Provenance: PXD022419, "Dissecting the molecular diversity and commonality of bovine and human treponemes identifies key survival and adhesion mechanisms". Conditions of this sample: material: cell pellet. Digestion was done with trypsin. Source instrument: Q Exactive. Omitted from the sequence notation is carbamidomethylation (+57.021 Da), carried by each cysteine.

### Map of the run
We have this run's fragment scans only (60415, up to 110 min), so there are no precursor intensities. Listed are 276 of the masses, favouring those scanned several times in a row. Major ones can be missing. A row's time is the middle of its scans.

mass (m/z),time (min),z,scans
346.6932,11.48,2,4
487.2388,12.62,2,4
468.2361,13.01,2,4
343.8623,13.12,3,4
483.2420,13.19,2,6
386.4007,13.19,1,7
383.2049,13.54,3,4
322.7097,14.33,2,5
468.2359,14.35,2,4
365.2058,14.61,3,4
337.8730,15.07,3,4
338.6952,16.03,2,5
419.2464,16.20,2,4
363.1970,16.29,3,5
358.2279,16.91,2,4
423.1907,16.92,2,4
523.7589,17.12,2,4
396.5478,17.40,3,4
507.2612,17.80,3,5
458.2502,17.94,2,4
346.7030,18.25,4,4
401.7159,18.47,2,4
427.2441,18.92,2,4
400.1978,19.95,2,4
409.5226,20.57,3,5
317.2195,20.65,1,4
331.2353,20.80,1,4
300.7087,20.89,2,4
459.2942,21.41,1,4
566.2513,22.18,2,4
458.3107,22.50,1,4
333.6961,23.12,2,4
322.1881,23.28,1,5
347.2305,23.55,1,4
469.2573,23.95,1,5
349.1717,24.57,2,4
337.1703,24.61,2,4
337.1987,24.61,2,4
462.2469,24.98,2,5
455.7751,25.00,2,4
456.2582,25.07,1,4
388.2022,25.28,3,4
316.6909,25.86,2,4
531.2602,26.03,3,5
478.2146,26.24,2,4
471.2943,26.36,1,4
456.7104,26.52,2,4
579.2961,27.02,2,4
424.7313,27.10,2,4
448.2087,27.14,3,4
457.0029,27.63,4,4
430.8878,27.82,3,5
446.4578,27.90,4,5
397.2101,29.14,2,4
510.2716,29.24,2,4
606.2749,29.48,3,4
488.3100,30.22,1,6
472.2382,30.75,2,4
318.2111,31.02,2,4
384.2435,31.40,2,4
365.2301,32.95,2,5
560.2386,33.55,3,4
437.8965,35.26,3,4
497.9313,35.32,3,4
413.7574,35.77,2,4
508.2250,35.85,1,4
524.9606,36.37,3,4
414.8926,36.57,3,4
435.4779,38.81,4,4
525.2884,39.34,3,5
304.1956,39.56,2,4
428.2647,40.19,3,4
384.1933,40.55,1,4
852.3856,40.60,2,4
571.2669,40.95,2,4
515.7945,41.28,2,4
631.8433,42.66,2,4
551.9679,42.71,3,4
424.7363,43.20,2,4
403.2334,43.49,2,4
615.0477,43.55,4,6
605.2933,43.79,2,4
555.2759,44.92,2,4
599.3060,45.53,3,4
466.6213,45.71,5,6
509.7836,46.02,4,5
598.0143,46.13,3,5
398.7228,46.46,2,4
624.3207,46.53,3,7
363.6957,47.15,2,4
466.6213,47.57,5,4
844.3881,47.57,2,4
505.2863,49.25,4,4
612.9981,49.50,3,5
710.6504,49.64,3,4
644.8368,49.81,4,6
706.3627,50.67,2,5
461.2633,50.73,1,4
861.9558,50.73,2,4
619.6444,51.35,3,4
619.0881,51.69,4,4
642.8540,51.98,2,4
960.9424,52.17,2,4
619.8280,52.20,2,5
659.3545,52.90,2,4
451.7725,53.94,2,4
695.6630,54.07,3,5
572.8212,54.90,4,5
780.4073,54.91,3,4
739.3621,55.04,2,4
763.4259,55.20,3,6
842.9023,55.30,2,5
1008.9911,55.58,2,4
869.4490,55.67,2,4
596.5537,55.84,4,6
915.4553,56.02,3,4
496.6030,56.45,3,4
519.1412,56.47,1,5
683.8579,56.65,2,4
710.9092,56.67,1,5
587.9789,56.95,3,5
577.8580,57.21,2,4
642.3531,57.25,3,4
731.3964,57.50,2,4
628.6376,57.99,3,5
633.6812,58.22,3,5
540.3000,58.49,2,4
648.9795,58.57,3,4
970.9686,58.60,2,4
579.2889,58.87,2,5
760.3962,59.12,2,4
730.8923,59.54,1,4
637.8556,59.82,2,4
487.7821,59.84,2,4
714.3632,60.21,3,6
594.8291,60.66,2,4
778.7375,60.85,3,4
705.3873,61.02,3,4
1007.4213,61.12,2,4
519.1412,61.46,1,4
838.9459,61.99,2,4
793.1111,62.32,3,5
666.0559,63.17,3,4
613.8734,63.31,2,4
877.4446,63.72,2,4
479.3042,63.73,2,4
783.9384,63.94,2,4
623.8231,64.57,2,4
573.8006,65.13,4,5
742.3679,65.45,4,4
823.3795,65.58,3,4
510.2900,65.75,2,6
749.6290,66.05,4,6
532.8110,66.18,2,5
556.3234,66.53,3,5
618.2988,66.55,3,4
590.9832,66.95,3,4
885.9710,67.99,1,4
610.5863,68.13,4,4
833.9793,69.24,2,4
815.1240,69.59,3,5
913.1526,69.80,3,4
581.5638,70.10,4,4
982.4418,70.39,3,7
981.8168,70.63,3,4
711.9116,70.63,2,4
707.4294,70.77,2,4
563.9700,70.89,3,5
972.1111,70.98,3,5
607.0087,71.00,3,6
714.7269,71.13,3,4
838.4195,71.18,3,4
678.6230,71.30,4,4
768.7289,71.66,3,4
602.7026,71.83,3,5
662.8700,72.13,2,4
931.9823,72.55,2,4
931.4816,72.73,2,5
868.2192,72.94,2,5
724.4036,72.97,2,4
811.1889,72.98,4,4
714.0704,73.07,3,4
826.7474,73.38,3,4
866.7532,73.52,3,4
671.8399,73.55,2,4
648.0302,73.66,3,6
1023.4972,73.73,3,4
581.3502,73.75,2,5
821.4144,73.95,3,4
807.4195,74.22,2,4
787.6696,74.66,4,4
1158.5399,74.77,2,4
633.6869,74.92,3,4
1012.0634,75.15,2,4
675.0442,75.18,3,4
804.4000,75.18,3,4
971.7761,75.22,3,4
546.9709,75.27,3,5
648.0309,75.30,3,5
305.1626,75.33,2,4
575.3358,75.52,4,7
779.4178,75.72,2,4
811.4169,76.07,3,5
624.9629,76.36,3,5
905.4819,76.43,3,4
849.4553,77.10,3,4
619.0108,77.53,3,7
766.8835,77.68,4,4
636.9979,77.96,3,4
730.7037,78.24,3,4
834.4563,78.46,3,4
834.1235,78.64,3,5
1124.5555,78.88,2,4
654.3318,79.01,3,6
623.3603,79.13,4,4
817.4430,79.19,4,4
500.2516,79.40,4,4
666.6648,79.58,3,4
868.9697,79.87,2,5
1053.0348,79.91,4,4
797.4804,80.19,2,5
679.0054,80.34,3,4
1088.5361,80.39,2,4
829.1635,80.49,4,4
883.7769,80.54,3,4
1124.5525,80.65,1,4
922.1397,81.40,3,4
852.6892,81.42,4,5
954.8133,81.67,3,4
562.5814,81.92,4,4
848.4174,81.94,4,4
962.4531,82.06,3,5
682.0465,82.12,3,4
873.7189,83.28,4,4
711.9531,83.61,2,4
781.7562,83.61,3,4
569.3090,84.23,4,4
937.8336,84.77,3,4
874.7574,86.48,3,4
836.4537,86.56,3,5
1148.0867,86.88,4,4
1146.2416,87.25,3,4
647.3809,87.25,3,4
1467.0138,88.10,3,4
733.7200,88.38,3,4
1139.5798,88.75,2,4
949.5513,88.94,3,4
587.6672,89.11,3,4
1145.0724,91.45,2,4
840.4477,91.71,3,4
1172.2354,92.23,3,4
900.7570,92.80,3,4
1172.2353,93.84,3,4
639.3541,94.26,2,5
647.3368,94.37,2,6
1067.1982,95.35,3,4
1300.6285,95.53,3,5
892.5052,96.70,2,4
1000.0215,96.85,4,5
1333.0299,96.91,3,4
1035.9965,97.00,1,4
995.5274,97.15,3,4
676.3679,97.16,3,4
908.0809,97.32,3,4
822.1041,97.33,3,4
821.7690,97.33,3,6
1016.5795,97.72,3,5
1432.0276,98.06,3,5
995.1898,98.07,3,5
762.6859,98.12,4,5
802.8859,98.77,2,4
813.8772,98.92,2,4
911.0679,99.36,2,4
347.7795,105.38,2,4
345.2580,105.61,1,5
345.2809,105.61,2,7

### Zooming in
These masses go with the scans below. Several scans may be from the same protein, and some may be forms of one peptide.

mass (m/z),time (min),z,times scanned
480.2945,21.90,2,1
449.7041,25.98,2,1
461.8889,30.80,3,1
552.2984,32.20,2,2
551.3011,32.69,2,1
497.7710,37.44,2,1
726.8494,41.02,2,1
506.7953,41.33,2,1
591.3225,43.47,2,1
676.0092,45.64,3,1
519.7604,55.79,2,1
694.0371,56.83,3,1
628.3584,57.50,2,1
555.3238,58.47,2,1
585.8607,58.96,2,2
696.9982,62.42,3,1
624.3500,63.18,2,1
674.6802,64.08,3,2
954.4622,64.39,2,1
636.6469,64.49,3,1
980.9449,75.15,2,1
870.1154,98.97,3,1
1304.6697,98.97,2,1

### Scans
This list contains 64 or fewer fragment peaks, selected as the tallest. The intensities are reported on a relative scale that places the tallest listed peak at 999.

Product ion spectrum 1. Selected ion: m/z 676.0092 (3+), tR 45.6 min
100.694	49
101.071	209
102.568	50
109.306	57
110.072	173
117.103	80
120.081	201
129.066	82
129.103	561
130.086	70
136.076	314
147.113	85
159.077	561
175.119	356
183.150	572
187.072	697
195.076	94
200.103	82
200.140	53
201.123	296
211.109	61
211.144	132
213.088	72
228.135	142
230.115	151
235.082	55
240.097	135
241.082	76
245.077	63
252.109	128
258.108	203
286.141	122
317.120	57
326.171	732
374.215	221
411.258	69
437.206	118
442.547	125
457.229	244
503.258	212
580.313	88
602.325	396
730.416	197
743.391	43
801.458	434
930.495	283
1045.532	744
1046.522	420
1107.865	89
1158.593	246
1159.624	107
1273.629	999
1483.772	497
Peak labels:
101.071  Imm-Q
159.077  a2
175.119  y1
183.150  PI-28 internal
187.072  b2
200.103  AQ internal
200.140  AK internal
211.144  PI internal
228.135  VQ internal
230.115  QE-28 internal
240.097  QE-18 internal
245.077  DE internal
258.108  QE internal
286.141  b3
326.171  PID internal
374.215  y3
457.229  IDID internal
503.258  y4
602.325  y5
730.416  y6
801.458  y7
930.495  y8
1045.532  y9
1158.593  y10
1273.629  y11
1483.772  y13
Peptide: DAVQEPIDIDEAKVEAQR
ID confidence: near certain, 99%

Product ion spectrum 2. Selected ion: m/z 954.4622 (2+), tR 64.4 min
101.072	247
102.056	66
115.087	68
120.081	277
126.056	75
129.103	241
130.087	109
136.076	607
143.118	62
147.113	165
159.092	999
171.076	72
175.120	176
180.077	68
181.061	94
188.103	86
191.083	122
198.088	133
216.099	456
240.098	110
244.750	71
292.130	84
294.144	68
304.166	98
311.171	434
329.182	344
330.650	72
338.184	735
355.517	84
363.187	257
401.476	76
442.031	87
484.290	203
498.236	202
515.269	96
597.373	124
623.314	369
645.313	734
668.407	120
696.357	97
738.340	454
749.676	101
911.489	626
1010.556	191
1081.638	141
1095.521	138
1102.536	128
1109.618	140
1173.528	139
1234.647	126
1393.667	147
Peak labels:
101.072  a1
102.056  Imm-E
129.103  y1-18
130.087  y1-17
136.076  Imm-Y
147.113  y1
159.092  Imm-W
188.103  a2
198.088  b2-18
216.099  b2
292.130  YQ internal
311.171  b3-18
329.182  b3
363.187  y3
498.236  b4-17
696.357  y6
1102.536  y10
1393.667  y12
Peptide: QSLWYQAAYTYAVSEK
ID confidence: very likely, 90%

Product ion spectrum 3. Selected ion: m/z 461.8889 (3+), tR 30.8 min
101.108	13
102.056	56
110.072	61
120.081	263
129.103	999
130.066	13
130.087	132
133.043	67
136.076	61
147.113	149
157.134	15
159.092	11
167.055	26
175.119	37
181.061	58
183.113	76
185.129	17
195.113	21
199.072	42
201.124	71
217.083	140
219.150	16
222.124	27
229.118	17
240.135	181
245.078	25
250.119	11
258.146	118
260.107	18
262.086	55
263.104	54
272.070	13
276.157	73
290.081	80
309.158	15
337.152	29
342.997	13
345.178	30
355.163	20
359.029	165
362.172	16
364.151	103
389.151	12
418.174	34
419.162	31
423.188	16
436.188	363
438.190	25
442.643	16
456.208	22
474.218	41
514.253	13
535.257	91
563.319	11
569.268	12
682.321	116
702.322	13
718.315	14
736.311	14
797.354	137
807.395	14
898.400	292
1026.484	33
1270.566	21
Peak labels:
101.108  Imm-K
102.056  Imm-E
120.081  Imm-F
129.103  y1-18
130.066  y2-17^2+
130.087  y1-17
133.043  Imm-C(cam)
147.113  y1
199.072  TD-18 internal
201.124  a2
217.083  TD internal
229.118  b2
245.078  DE internal
258.146  y2-18
260.107  VC internal
262.086  CE-28 internal
263.104  DF internal
272.070  CE-18 internal
276.157  y2
290.081  CE internal
345.178  KTD internal
362.172  DFV internal
364.151  TDF internal
389.151  VCE internal
418.174  y3-18
419.162  y3-17
436.188  y3
456.208  precursor-17^3+
474.218  DEKT internal
535.257  y4
569.268  y9-18^2+
682.321  y5
702.322  b6
797.354  y6
898.400  y7
1026.484  y8
1270.566  y10
Peptide: LDEKTDFVCEK
ID confidence: near certain, 99%

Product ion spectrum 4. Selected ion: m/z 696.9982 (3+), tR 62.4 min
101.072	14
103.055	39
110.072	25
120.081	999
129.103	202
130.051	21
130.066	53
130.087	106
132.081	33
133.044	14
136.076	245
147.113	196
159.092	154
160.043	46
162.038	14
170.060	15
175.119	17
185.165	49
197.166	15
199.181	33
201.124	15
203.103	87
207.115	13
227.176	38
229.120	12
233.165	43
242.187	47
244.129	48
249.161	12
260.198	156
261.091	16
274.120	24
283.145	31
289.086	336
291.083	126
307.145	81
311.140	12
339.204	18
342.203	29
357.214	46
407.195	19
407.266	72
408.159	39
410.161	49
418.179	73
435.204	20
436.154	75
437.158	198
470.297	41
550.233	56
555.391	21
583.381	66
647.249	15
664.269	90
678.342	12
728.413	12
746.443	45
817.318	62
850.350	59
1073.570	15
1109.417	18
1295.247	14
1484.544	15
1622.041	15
Peak labels:
101.072  Imm-Q
120.081  Imm-F
129.103  y1-18
130.087  y1-17
133.044  Imm-C(cam)
136.076  Imm-Y
147.113  y1
159.092  Imm-W
199.181  LL-28 internal
201.124  DL-28 internal
227.176  LL internal
229.120  DL internal
244.129  b2
283.145  YF-28 internal
307.145  y2
311.140  YF internal
339.204  b3-18
342.203  DLL internal
357.214  b3
418.179  y3-17
435.204  y3
470.297  b4
550.233  y4
583.381  b5
647.249  y5-17
664.269  y5
746.443  b6
850.350  y6
1109.417  y9
Peptide: KDLLLYFSGSDWNDQCK
ID confidence: near certain, 99%

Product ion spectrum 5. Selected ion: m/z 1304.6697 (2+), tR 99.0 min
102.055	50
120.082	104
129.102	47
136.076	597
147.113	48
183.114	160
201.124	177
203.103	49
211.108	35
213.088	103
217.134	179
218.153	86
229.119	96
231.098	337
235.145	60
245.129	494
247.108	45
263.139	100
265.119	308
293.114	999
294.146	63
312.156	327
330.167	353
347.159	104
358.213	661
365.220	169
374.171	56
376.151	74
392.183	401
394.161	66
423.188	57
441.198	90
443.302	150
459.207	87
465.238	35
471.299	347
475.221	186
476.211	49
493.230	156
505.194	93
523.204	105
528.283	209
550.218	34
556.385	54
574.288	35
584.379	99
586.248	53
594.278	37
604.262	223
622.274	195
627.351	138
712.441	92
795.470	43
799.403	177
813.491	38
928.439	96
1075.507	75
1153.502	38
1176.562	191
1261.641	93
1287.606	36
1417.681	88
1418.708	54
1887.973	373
Peak labels:
102.055  Imm-E
120.082  Imm-F
129.102  y1-18
136.076  Imm-Y
147.113  y1
201.124  y2-17
203.103  TE-28 internal
211.108  EV-18 internal
213.088  TE-18 internal
217.134  PF-28 internal
218.153  y2
229.119  EV internal
231.098  TE internal
235.145  VY-28 internal
245.129  PF internal
263.139  VY internal
265.119  a2
293.114  b2
312.156  EVT-18 internal
330.167  EVT internal
358.213  PFL internal
365.220  y3
374.171  b3-18
392.183  b3
459.207  EVTE internal
465.238  a4
471.299  PFLI internal
475.221  b4-18
493.230  b4
528.283  y4
584.379  PFLIL internal
594.278  a5
604.262  b5-18
622.274  b5
627.351  y5
712.441  PFLILQ internal
799.403  y7
928.439  y8
1075.507  y9
1176.562  y10
1287.606  y11-17
1887.973  y16
Peptide: YEVTEVPFLILQTFEGDVYFAK
ID confidence: near certain, 99%

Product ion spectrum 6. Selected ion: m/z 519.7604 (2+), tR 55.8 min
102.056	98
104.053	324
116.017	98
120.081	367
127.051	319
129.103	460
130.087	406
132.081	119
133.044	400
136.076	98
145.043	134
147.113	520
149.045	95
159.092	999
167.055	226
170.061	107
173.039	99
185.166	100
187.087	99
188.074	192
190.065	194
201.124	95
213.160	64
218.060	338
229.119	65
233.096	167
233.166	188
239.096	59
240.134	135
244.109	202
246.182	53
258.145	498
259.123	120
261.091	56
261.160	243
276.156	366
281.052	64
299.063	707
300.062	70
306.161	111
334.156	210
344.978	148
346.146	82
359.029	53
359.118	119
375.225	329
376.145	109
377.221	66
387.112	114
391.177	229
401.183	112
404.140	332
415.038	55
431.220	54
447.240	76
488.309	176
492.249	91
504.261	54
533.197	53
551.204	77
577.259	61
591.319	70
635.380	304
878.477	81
Peak labels:
102.056  Imm-E
120.081  Imm-F
129.103  y1-18
130.087  y1-17
133.044  a1
147.113  y1
159.092  Imm-W
185.166  LV-28 internal
190.065  a2
201.124  VE-28 internal
213.160  LV internal
218.060  b2
229.119  VE internal
233.166  FL-28 internal
244.109  GW internal
258.145  y2-18
261.160  FL internal
276.156  y2
306.161  WF-28 internal
334.156  WF internal
375.225  y3
376.145  a3
391.177  GWF internal
404.140  b3
447.240  WFL internal
488.309  y4
504.261  GWFL internal
533.197  b4-18
551.204  b4
635.380  y5
878.477  y7
Peptide: CGWFLVEK
ID confidence: near certain, 99%

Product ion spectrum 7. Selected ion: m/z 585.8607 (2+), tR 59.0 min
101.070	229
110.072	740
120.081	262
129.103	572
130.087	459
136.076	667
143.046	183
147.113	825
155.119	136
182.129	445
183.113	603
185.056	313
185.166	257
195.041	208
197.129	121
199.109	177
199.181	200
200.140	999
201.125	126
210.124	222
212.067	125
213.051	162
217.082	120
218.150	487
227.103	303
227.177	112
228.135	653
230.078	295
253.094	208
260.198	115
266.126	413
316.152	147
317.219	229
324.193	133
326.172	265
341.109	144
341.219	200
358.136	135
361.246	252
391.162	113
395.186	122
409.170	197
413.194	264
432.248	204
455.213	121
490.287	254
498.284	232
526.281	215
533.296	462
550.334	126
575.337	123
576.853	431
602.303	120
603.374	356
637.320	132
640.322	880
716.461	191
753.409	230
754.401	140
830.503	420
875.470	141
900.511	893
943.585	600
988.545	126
Peak labels:
101.070  a1
129.103  y1-18
130.087  y1-17
147.113  y1
200.140  a2
210.124  b2-18
228.135  b2
260.198  y2
324.193  b3-17
341.219  b3
361.246  y3
490.287  y4
550.334  b5-18
576.853  precursor-18^2+
603.374  y5
716.461  y6
830.503  y7
943.585  y8
Peptide: QVLNIIETLK
ID confidence: near certain, 99%
Probable second peptide in the scan: DNQLIVIHDHYLDNLTDVAK (4+, m/z 584.80): y2 218.150, b2 230.078, y3 317.219, b3 358.136, y4 432.248, y5 533.296

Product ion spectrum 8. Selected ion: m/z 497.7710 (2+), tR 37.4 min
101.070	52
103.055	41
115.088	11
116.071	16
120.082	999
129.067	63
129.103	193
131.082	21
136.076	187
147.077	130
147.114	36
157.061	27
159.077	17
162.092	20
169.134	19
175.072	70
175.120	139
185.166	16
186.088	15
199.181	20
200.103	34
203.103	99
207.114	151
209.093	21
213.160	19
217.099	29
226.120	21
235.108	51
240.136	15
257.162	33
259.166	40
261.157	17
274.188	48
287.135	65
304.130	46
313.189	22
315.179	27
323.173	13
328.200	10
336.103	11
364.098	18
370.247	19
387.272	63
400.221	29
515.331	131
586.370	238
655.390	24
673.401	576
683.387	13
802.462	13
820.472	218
Peak labels:
101.070  Imm-Q
120.082  Imm-F
131.082  SA-28 internal
147.077  a2
157.061  b2-18
159.077  SA internal
175.072  b2
175.120  y1
185.166  LV-28 internal
200.103  AQ internal
207.114  SF-28 internal
213.160  LV internal
217.099  SF-18 internal
235.108  SF internal
257.162  y2-17
274.188  y2
287.135  SAQ internal
304.130  b3-18
313.189  AQL internal
328.200  y6-18^2+
370.247  y3-17
387.272  y3
400.221  SAQL internal
515.331  y4
586.370  y5
655.390  y6-18
673.401  y6
802.462  y7-18
820.472  y7
Peptide: SSFSAQLVR
ID confidence: near certain, 99%

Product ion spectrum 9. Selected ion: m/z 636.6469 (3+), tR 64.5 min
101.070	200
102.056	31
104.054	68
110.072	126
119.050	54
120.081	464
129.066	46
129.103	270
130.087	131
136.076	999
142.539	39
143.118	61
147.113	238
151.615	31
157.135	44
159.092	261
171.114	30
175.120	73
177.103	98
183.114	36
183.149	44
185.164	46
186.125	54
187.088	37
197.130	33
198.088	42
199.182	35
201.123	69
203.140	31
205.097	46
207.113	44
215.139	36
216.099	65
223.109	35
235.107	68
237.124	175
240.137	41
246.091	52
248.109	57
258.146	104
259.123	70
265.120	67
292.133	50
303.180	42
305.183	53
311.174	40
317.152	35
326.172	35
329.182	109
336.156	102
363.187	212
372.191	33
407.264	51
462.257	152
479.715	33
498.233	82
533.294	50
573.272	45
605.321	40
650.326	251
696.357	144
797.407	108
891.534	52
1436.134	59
The same neutral mass as scan 2, in a different charge state and at about the same time. Recurring here: that scan's b2, b3, y1, y3 and y6.
Peak labels:
101.070  a1
102.056  Imm-E
129.103  y1-18
130.087  y1-17
136.076  Imm-Y
143.118  AV-28 internal
147.113  y1
159.092  Imm-W
171.114  AV internal
183.114  SL-18 internal
198.088  b2-18
201.123  SL internal
207.113  AY-28 internal
216.099  b2
235.107  AY internal
237.124  YT-28 internal
258.146  y2-18
265.120  YT internal
311.174  b3-18
329.182  b3
336.156  AYT internal
363.187  y3
462.257  y4
498.233  b4-17
533.294  y5
696.357  y6
797.407  y7
Peptide: QSLWYQAAYTYAVSEK
ID confidence: near certain, 99%

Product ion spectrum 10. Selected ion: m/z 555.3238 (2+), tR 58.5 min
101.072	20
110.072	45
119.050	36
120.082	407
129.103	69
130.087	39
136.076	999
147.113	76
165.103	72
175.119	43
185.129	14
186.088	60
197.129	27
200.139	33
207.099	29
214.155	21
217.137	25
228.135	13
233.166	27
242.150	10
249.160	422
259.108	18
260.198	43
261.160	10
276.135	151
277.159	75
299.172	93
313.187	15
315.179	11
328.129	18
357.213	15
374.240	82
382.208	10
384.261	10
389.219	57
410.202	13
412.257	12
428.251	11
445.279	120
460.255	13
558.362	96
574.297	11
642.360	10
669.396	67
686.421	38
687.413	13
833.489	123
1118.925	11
Peak labels:
101.072  Imm-Q
120.082  Imm-F
129.103  y1-18
130.087  y1-17
136.076  Imm-Y
147.113  y1
185.129  IA internal
186.088  AN internal
200.139  NI-28 internal
214.155  QI-28 internal
228.135  NI internal
233.166  LF-28 internal
242.150  QI internal
249.160  a2
260.198  y2
261.160  LF internal
276.135  FQ internal
277.159  b2
299.172  IAN internal
313.187  QIA internal
357.213  y3-17
374.240  y3
389.219  LFQ internal
412.257  IANI internal
428.251  y4-17
445.279  y4
460.255  FQIA internal
558.362  y5
669.396  y6-17
686.421  y6
833.489  y7
Peptide: YLFQIANIK
ID confidence: near certain, 99%

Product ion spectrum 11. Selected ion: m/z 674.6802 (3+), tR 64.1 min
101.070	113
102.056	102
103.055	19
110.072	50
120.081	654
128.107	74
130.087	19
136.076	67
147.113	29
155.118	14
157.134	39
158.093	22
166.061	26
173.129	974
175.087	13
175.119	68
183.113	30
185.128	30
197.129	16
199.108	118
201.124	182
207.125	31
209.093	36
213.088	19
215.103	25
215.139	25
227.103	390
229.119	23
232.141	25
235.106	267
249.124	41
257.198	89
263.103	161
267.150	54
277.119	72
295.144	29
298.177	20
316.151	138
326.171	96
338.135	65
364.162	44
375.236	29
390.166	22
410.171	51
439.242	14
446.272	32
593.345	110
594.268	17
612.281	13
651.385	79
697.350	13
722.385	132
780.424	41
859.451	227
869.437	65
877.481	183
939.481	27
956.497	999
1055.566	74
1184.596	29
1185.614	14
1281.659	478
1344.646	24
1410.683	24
Peak labels:
102.056  Imm-E
120.081  Imm-F
136.076  Imm-Y
157.134  a2
158.093  y1-17
175.119  y1
185.128  b2
375.236  y3
390.166  PEY internal
439.242  y7^2+
651.385  y5
780.424  y6
869.437  b8
877.481  y7
Peptide: IAIDVENNFEPEYITVR
ID confidence: very likely, 90%

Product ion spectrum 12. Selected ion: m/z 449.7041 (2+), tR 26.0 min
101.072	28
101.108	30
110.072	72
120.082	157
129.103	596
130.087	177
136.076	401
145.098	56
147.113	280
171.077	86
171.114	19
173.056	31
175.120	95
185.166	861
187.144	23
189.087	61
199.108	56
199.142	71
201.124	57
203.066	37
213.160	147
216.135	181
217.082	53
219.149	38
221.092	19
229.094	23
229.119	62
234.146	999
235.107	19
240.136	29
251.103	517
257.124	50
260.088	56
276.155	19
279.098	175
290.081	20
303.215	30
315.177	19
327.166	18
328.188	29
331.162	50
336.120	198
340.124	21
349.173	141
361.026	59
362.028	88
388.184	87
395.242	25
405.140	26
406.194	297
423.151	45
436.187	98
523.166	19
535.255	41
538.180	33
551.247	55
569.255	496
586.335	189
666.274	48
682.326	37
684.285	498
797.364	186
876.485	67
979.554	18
Relative to scan 3, the neutral mass is about 485.25 Da lighter. The peaks in common include scan 3's y1, y2, y3, y4 and y5.
Peak labels:
101.108  Imm-K
120.082  Imm-F
129.103  y1-18
130.087  y1-17
147.113  y1
189.087  a2
217.082  b2
276.155  y2
436.187  y3
535.255  y4
682.326  y5
Peptide: TDFVCEK
ID confidence: very likely, 90%
Probable second peptide in the scan: VLDYGDSK (2+, m/z 448.72): b2 213.160, y2 234.146, b3 328.188, y3 349.173, y4 406.194, y5 569.255, y6 684.285, y7 797.364

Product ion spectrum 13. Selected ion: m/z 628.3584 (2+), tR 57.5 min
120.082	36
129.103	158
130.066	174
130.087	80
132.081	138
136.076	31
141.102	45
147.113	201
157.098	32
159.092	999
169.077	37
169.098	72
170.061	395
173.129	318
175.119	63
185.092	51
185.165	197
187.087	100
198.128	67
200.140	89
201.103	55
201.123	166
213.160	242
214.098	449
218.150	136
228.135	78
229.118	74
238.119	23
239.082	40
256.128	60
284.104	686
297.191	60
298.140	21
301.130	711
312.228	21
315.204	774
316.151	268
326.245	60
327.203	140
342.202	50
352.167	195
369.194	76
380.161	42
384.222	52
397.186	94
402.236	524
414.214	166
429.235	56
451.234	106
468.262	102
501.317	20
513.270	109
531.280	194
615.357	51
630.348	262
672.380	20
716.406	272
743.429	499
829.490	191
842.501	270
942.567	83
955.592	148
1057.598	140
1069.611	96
Peak labels:
129.103  y1-18
130.087  y1-17
141.102  PA-28 internal
147.113  y1
157.098  SP-28 internal
159.092  Imm-W
169.098  PA internal
185.092  SP internal
185.165  LV-28 internal
200.140  y2-18
201.123  y2-17
213.160  LV internal
218.150  y2
228.135  NL internal
229.118  VE internal
238.119  SPA-18 internal
256.128  SPA internal
284.104  b2-17
297.191  y3-18
298.140  VES-18 internal
301.130  b2
312.228  VIV internal
315.204  y3
316.151  VES internal
326.245  LVI internal
327.203  NLV internal
342.202  IVE internal
384.222  y4-18
397.186  b3-17
402.236  y4
414.214  b3
429.235  IVES internal
513.270  y5-18
531.280  y5
630.348  y6
743.429  y7
842.501  y8
955.592  y9
Peptide: WNLVIVESPAK
ID confidence: near certain, 99%

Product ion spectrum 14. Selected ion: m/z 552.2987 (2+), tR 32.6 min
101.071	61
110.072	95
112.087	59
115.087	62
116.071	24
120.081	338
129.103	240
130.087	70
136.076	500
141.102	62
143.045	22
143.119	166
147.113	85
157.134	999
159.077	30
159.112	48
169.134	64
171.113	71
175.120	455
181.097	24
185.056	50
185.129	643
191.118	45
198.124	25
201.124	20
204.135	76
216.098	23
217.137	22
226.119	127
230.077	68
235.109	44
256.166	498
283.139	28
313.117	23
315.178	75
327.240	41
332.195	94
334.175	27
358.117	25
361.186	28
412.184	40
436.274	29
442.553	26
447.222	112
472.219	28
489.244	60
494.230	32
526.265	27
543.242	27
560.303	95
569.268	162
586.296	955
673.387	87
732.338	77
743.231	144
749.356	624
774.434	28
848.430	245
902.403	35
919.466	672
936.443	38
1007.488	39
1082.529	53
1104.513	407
Peak labels:
101.071  Imm-Q
112.087  Imm-R-17
136.076  Imm-Y
143.119  AV-28 internal
157.134  a2
171.113  AV internal
175.120  y1
185.129  b2
198.124  PQ-28 internal
226.119  PQ internal
256.166  b3
283.139  PQG internal
334.175  AVY internal
361.186  y3
412.184  PQGE internal
472.219  y4-17
489.244  y4
569.268  y5-17
586.296  y5
732.338  y6-17
749.356  y6
848.430  y7
919.466  y8
Peptide: AIAVYPQGER
ID confidence: near certain, 99%
Probable second peptide in the scan: DNTTIIDGAGK (2+, m/z 552.78): y1 147.113, y2 204.135, b2 230.077, y4 332.195, y5 447.222, y6 560.303, y7 673.387, y8 774.434

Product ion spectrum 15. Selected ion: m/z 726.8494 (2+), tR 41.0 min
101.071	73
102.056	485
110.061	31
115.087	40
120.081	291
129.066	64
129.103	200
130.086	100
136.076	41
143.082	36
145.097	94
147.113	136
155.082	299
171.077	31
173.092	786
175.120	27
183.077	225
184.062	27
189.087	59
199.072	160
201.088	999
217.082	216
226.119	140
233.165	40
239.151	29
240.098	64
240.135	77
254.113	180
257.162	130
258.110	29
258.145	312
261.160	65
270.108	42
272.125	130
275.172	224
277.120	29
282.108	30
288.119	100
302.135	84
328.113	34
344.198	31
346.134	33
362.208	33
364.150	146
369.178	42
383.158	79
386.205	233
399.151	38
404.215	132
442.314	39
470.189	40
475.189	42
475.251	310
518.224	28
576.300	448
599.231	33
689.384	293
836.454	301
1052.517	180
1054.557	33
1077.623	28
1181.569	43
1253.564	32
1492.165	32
Peak labels:
101.071  Imm-Q
102.056  a1
115.087  AA-28 internal
120.081  Imm-F
129.103  y1-18
130.086  y1-17
143.082  AA internal
147.113  y1
173.092  a2
183.077  b2-18
189.087  ES-28 internal
199.072  ES-18 internal
201.088  b2
217.082  ES internal
233.165  FL-28 internal
240.098  EQ-18 internal
254.113  b3-18
257.162  y2-18
258.110  EQ internal
258.145  y2-17
261.160  FL internal
270.108  AES-18 internal
272.125  b3
275.172  y2
277.120  EF internal
288.119  AES internal
302.135  TAE internal
344.198  FLT-18 internal
362.208  FLT internal
364.150  SEF internal
383.158  b4-18
386.205  y3-18
404.215  y3
470.189  b5-18
475.251  y4
576.300  y5
599.231  b6-18
689.384  y6
836.454  y7
1052.517  y9
1181.569  y10
Peptide: EAAESEFLTAEQK
ID confidence: near certain, 99%

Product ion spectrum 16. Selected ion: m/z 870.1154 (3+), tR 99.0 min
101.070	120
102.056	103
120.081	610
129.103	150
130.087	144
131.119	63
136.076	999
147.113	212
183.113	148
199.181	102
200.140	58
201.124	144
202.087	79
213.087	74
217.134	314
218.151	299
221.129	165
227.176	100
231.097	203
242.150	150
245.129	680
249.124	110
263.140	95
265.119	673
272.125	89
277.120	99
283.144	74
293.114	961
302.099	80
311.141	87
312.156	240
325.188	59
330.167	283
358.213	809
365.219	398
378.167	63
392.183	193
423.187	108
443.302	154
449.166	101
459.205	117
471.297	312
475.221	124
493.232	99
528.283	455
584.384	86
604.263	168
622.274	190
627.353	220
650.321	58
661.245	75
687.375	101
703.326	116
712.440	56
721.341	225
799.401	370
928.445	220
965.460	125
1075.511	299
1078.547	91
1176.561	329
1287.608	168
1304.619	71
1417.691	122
The same neutral mass as scan 5, at another charge and at about the same time. The peaks in common include scan 5's y2, y3, y4, y5, y7, y8, y9 and y10.
Peak labels:
101.070  Imm-Q
102.056  Imm-E
120.081  Imm-F
129.103  y1-18
130.087  y1-17
136.076  Imm-Y
147.113  y1
183.113  y3^2+
199.181  LI-28 internal
200.140  y2-18
201.124  y2-17
213.087  TE-18 internal
217.134  PF-28 internal
218.151  y2
221.129  TF-28 internal
227.176  LI internal
231.097  TE internal
242.150  LQ internal
245.129  PF internal
249.124  TF internal
263.140  VY internal
265.119  a2
272.125  GDV internal
277.120  FE internal
283.144  YF-28 internal
293.114  b2
302.099  EGD internal
311.141  YF internal
312.156  EVT-18 internal
330.167  EVT internal
358.213  PFL internal
365.219  y3
378.167  TFE internal
392.183  b3
449.166  FEGD internal
471.297  PFLI internal
475.221  b4-18
493.232  b4
528.283  y4
584.384  PFLIL internal
604.263  b5-18
622.274  b5
627.353  y5
703.326  b6-18
712.440  PFLILQ internal
721.341  b6
799.401  y7
928.445  y8
965.460  b8
1075.511  y9
1078.547  b9
1176.561  y10
1304.619  y11
Peptide: YEVTEVPFLILQTFEGDVYFAK
ID confidence: near certain, 99%

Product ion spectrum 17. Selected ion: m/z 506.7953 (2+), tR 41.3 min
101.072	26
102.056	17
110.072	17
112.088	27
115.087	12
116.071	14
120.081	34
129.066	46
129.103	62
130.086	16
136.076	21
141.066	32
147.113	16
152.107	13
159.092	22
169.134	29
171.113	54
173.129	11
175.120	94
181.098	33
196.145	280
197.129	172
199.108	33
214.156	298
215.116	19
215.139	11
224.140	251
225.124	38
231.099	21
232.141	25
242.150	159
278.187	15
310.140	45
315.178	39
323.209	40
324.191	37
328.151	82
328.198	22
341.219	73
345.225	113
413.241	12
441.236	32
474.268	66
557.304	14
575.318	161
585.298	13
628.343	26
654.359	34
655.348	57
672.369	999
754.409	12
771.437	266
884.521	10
Peak labels:
101.072  a1
102.056  Imm-E
112.088  Imm-R-17
169.134  VP-28 internal
171.113  LG internal
175.120  y1
181.098  PT-18 internal
197.129  VP internal
199.108  PT internal
214.156  a2
215.116  y2-17
224.140  b2-18
225.124  b2-17
231.099  TE internal
232.141  y2
242.150  b2
310.140  PTE-18 internal
323.209  b3-18
324.191  b3-17
328.151  PTE internal
328.198  y3-17
341.219  b3
345.225  y3
441.236  PTEL internal
474.268  y4
557.304  y5-18
575.318  y5
654.359  y6-18
655.348  y6-17
672.369  y6
754.409  y7-17
771.437  y7
884.521  y8
Peptide: QLVPTELGR
ID confidence: near certain, 99%

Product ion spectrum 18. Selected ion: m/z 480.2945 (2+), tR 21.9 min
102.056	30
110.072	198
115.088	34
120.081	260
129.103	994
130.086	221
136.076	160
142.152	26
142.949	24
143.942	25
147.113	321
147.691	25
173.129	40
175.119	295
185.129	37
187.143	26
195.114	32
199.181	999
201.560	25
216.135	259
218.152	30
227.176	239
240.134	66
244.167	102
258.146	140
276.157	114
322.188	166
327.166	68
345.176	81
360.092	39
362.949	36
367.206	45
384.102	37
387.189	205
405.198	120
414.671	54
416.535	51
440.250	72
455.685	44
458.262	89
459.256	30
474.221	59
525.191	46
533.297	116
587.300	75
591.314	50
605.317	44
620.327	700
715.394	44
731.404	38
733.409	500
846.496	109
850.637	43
Peak labels:
102.056  Imm-E
129.103  y1-18
130.086  y1-17
147.113  y1
199.181  a2
216.135  SK internal
227.176  b2
258.146  y2-18
276.157  y2
327.166  SKE-18 internal
345.176  SKE internal
367.206  y6^2+
387.189  y3-18
405.198  y3
458.262  ISKE internal
474.221  SKEE internal
533.297  y4
620.327  y5
715.394  y6-18
733.409  y6
846.496  y7
Peptide: LLISKEEK
ID confidence: likely, 70%
Next best: LLLSKEEK, long shot, 25%

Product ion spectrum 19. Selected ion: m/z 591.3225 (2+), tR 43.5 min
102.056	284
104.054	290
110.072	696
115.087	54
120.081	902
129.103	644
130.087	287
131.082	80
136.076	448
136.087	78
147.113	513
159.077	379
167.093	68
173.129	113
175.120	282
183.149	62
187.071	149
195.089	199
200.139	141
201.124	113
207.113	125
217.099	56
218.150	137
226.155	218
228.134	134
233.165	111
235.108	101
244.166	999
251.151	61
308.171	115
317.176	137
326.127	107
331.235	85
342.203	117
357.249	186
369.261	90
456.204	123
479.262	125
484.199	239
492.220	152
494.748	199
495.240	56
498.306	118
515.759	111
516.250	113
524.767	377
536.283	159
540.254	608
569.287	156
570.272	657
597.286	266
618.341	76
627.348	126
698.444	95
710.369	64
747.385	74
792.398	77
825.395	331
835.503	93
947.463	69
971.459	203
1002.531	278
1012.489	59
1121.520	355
Peak labels:
104.054  Imm-M
110.072  Imm-H
129.103  y1-18
130.087  y1-17
131.082  a2
147.113  y1
159.077  b2
226.155  y2-18
244.166  y2
308.171  GHL internal
326.127  MGH internal
342.203  LID internal
357.249  y3
456.204  a5
479.262  HLID internal
484.199  b5
569.287  a6
597.286  b6
698.444  y6
710.369  b7
825.395  b8
835.503  y7
Peptide: ASMGHLIDLPK
ID confidence: near certain, 99%

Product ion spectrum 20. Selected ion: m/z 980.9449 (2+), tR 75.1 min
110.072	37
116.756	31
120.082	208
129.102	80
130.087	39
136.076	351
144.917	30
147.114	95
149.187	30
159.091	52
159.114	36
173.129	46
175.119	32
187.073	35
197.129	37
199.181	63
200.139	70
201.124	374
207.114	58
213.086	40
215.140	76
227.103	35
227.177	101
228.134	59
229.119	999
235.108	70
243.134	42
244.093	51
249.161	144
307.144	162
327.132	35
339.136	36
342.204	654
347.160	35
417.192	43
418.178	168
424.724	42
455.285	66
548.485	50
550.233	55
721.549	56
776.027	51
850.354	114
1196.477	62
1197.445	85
Against scan 4, this peptide measures about 128.10 Da lighter. Shared peaks include scan 4's y1, y2, y4 and y6. Moved by the same mass: that scan's b3 to 229.119 (b2 here), b4 to 342.204 (b3 here), b5 to 455.285 (b4 here).
Peak labels:
120.082  Imm-F
129.102  y1-18
130.087  y1-17
136.076  Imm-Y
147.114  y1
159.091  Imm-W
199.181  LL-28 internal
201.124  a2
207.114  FS-28 internal
227.177  LL internal
229.119  b2
235.108  FS internal
244.093  DQ internal
307.144  y2
342.204  b3
417.192  y3-18
418.178  y3-17
455.285  b4
550.233  y4
850.354  y6
1196.477  y10
Peptide: DLLLYFSGSDWNDQCK
ID confidence: near certain, 99%

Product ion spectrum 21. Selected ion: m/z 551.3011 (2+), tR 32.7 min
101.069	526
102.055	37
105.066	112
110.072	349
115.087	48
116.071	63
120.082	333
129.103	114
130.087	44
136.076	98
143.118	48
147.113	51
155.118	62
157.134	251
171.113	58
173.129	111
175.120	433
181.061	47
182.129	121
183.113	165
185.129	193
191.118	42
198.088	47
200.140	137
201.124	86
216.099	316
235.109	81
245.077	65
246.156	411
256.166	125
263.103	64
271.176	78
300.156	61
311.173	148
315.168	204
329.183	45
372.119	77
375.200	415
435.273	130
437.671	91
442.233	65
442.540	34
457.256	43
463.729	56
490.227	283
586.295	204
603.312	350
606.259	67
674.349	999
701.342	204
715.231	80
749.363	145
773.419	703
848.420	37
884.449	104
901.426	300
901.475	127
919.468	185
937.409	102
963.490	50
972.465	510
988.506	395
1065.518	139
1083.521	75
Peak labels:
102.055  Imm-E
143.118  VA-28 internal
171.113  VA internal
173.129  a2
175.120  y1
183.113  b2-18
198.088  SQ-18 internal
201.124  b2
216.099  SQ internal
245.077  DE internal
246.156  y2
300.156  ALD internal
311.173  b3-18
315.168  SQV internal
329.183  b3
375.200  y3
442.233  y8-18^2+
490.227  y4
603.312  y5
674.349  y6
773.419  y7
884.449  y8-17
901.475  y8
988.506  y9
Peptide: ISQVALDEAR
ID confidence: near certain, 99%
Probable second peptide in the scan: AIAVYPQGER (2+, m/z 552.30): b2 185.129, b3 256.166, y5 586.295, y6 749.363, y8 919.468

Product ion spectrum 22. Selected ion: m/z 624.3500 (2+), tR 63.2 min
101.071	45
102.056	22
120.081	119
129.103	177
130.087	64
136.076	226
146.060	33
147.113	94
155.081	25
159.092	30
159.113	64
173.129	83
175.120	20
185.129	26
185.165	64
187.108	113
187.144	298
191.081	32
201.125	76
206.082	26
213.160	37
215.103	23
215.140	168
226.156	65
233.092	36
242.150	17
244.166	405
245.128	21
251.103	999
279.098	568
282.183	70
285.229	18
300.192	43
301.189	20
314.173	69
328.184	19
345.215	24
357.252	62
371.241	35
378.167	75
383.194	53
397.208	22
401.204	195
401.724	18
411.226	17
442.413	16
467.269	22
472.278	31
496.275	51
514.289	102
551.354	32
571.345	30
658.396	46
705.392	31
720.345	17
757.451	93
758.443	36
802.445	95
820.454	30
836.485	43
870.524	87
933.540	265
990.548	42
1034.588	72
Peak labels:
129.103  y1-18
130.087  y1-17
136.076  Imm-Y
147.113  y1
159.113  SV-28 internal
173.129  LS-28 internal
185.165  VL-28 internal
187.108  SV internal
201.125  LS internal
213.160  VL internal
215.103  VD internal
226.156  y2-18
244.166  y2
251.103  a2
279.098  b2
282.183  VLS-18 internal
300.192  VLS internal
314.173  VVD internal
357.252  y3
378.167  b3
401.204  SVVD internal
472.278  y4
571.345  y5
757.451  y7
870.524  y8
Peptide: DYVLSVVDIPK
ID confidence: near certain, 99%

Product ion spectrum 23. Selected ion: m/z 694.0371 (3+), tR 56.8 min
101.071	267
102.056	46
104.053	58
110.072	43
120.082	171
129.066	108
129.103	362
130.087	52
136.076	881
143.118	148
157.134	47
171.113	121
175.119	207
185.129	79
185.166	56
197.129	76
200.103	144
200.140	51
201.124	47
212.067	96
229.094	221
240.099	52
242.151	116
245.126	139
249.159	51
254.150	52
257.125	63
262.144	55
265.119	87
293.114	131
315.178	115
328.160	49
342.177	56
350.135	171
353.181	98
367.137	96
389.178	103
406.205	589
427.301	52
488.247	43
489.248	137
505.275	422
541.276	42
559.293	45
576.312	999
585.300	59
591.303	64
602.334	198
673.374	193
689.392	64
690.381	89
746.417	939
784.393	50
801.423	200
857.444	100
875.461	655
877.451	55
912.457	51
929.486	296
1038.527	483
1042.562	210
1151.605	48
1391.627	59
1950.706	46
Peak labels:
101.071  Imm-Q
102.056  Imm-E
104.053  Imm-M
136.076  Imm-Y
143.118  GI-28 internal
157.134  LA-28 internal
171.113  GI internal
175.119  y1
185.129  LA internal
200.103  AQ internal
242.151  QL internal
245.126  b4^2+
257.125  QQ internal
265.119  YE-28 internal
293.114  YE internal
328.160  AQQ internal
350.135  YEG internal
389.178  y4-17
406.205  y4
488.247  y5-17
489.248  b4
505.275  y5
559.293  y6-17
576.312  y6
585.300  b5-17
602.334  b5
673.374  b6
689.392  y7
746.417  y8
784.393  b7-17
801.423  b7
857.444  y9-18
875.461  y9
912.457  b8-17
929.486  b8
1038.527  y10
1042.562  b9
1151.605  y11
Peptide: KTMQLAQQLYEGIAVGSSR
ID confidence: likely, 70%
Next best: KTMQIAQQLYEGIAVGSSR, long shot, 25%

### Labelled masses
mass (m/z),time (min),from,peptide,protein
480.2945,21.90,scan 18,LLISKEEK (I or L uncertain),topA
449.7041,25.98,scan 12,TDFVCEK,topA
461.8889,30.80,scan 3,LDEKTDFVCEK,topA
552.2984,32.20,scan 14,AIAVYPQGER,Thioredoxin family protein (A0A0B7GT42)
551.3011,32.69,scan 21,ISQVALDEAR,topA
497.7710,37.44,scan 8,SSFSAQLVR,topA
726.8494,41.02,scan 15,EAAESEFLTAEQK,Thioredoxin family protein (A0A0B7GT42)
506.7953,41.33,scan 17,QLVPTELGR,topA
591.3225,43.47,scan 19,ASMGHLIDLPK,topA
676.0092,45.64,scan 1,DAVQEPIDIDEAKVEAQR,topA
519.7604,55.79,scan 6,CGWFLVEK,topA
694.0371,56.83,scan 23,KTMQLAQQLYEGIAVGSSR (I or L uncertain),topA
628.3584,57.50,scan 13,WNLVIVESPAK,topA
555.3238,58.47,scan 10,YLFQIANIK,Thioredoxin family protein (A0A0B7GT42)
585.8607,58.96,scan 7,QVLNIIETLK,topA
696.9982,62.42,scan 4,KDLLLYFSGSDWNDQCK,Thioredoxin family protein (A0A0B7GT42)
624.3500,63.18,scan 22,DYVLSVVDIPK,Thioredoxin family protein (A0A0B7GT42)
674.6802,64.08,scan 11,IAIDVENNFEPEYITVR,topA
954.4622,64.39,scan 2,QSLWYQAAYTYAVSEK,Thioredoxin family protein (A0A0B7GT42)
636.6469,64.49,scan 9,QSLWYQAAYTYAVSEK,Thioredoxin family protein (A0A0B7GT42)
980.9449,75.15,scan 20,DLLLYFSGSDWNDQCK,Thioredoxin family protein (A0A0B7GT42)
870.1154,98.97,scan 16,YEVTEVPFLILQTFEGDVYFAK,Thioredoxin family protein (A0A0B7GT42)
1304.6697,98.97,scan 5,YEVTEVPFLILQTFEGDVYFAK,Thioredoxin family protein (A0A0B7GT42)

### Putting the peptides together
- Scans 1, 3, 6, 7, 8, 11, 12, 13, 17, 18, 19, 21 and 23: 13 peptides of DNA topoisomerase 1 (topA, A0AAE6ISX4, Treponema phagedenis). These scans cover residues 15-25, 41-51, 54-70, 133-150, 215-223, 236-245, 286-304, 318-327, 431-438, 508-516, 581-591 and 672-679 of its 716 residues.
- Scans 2, 4, 5, 9, 10, 14, 15, 16, 20 and 22: 8 peptides of Thioredoxin family protein (FUT82_13840, A0A0B7GT42, Treponema phagedenis). These scans cover residues 41-57, 75-85, 105-126, 208-216, 235-263 and 276-285 of its 302 residues.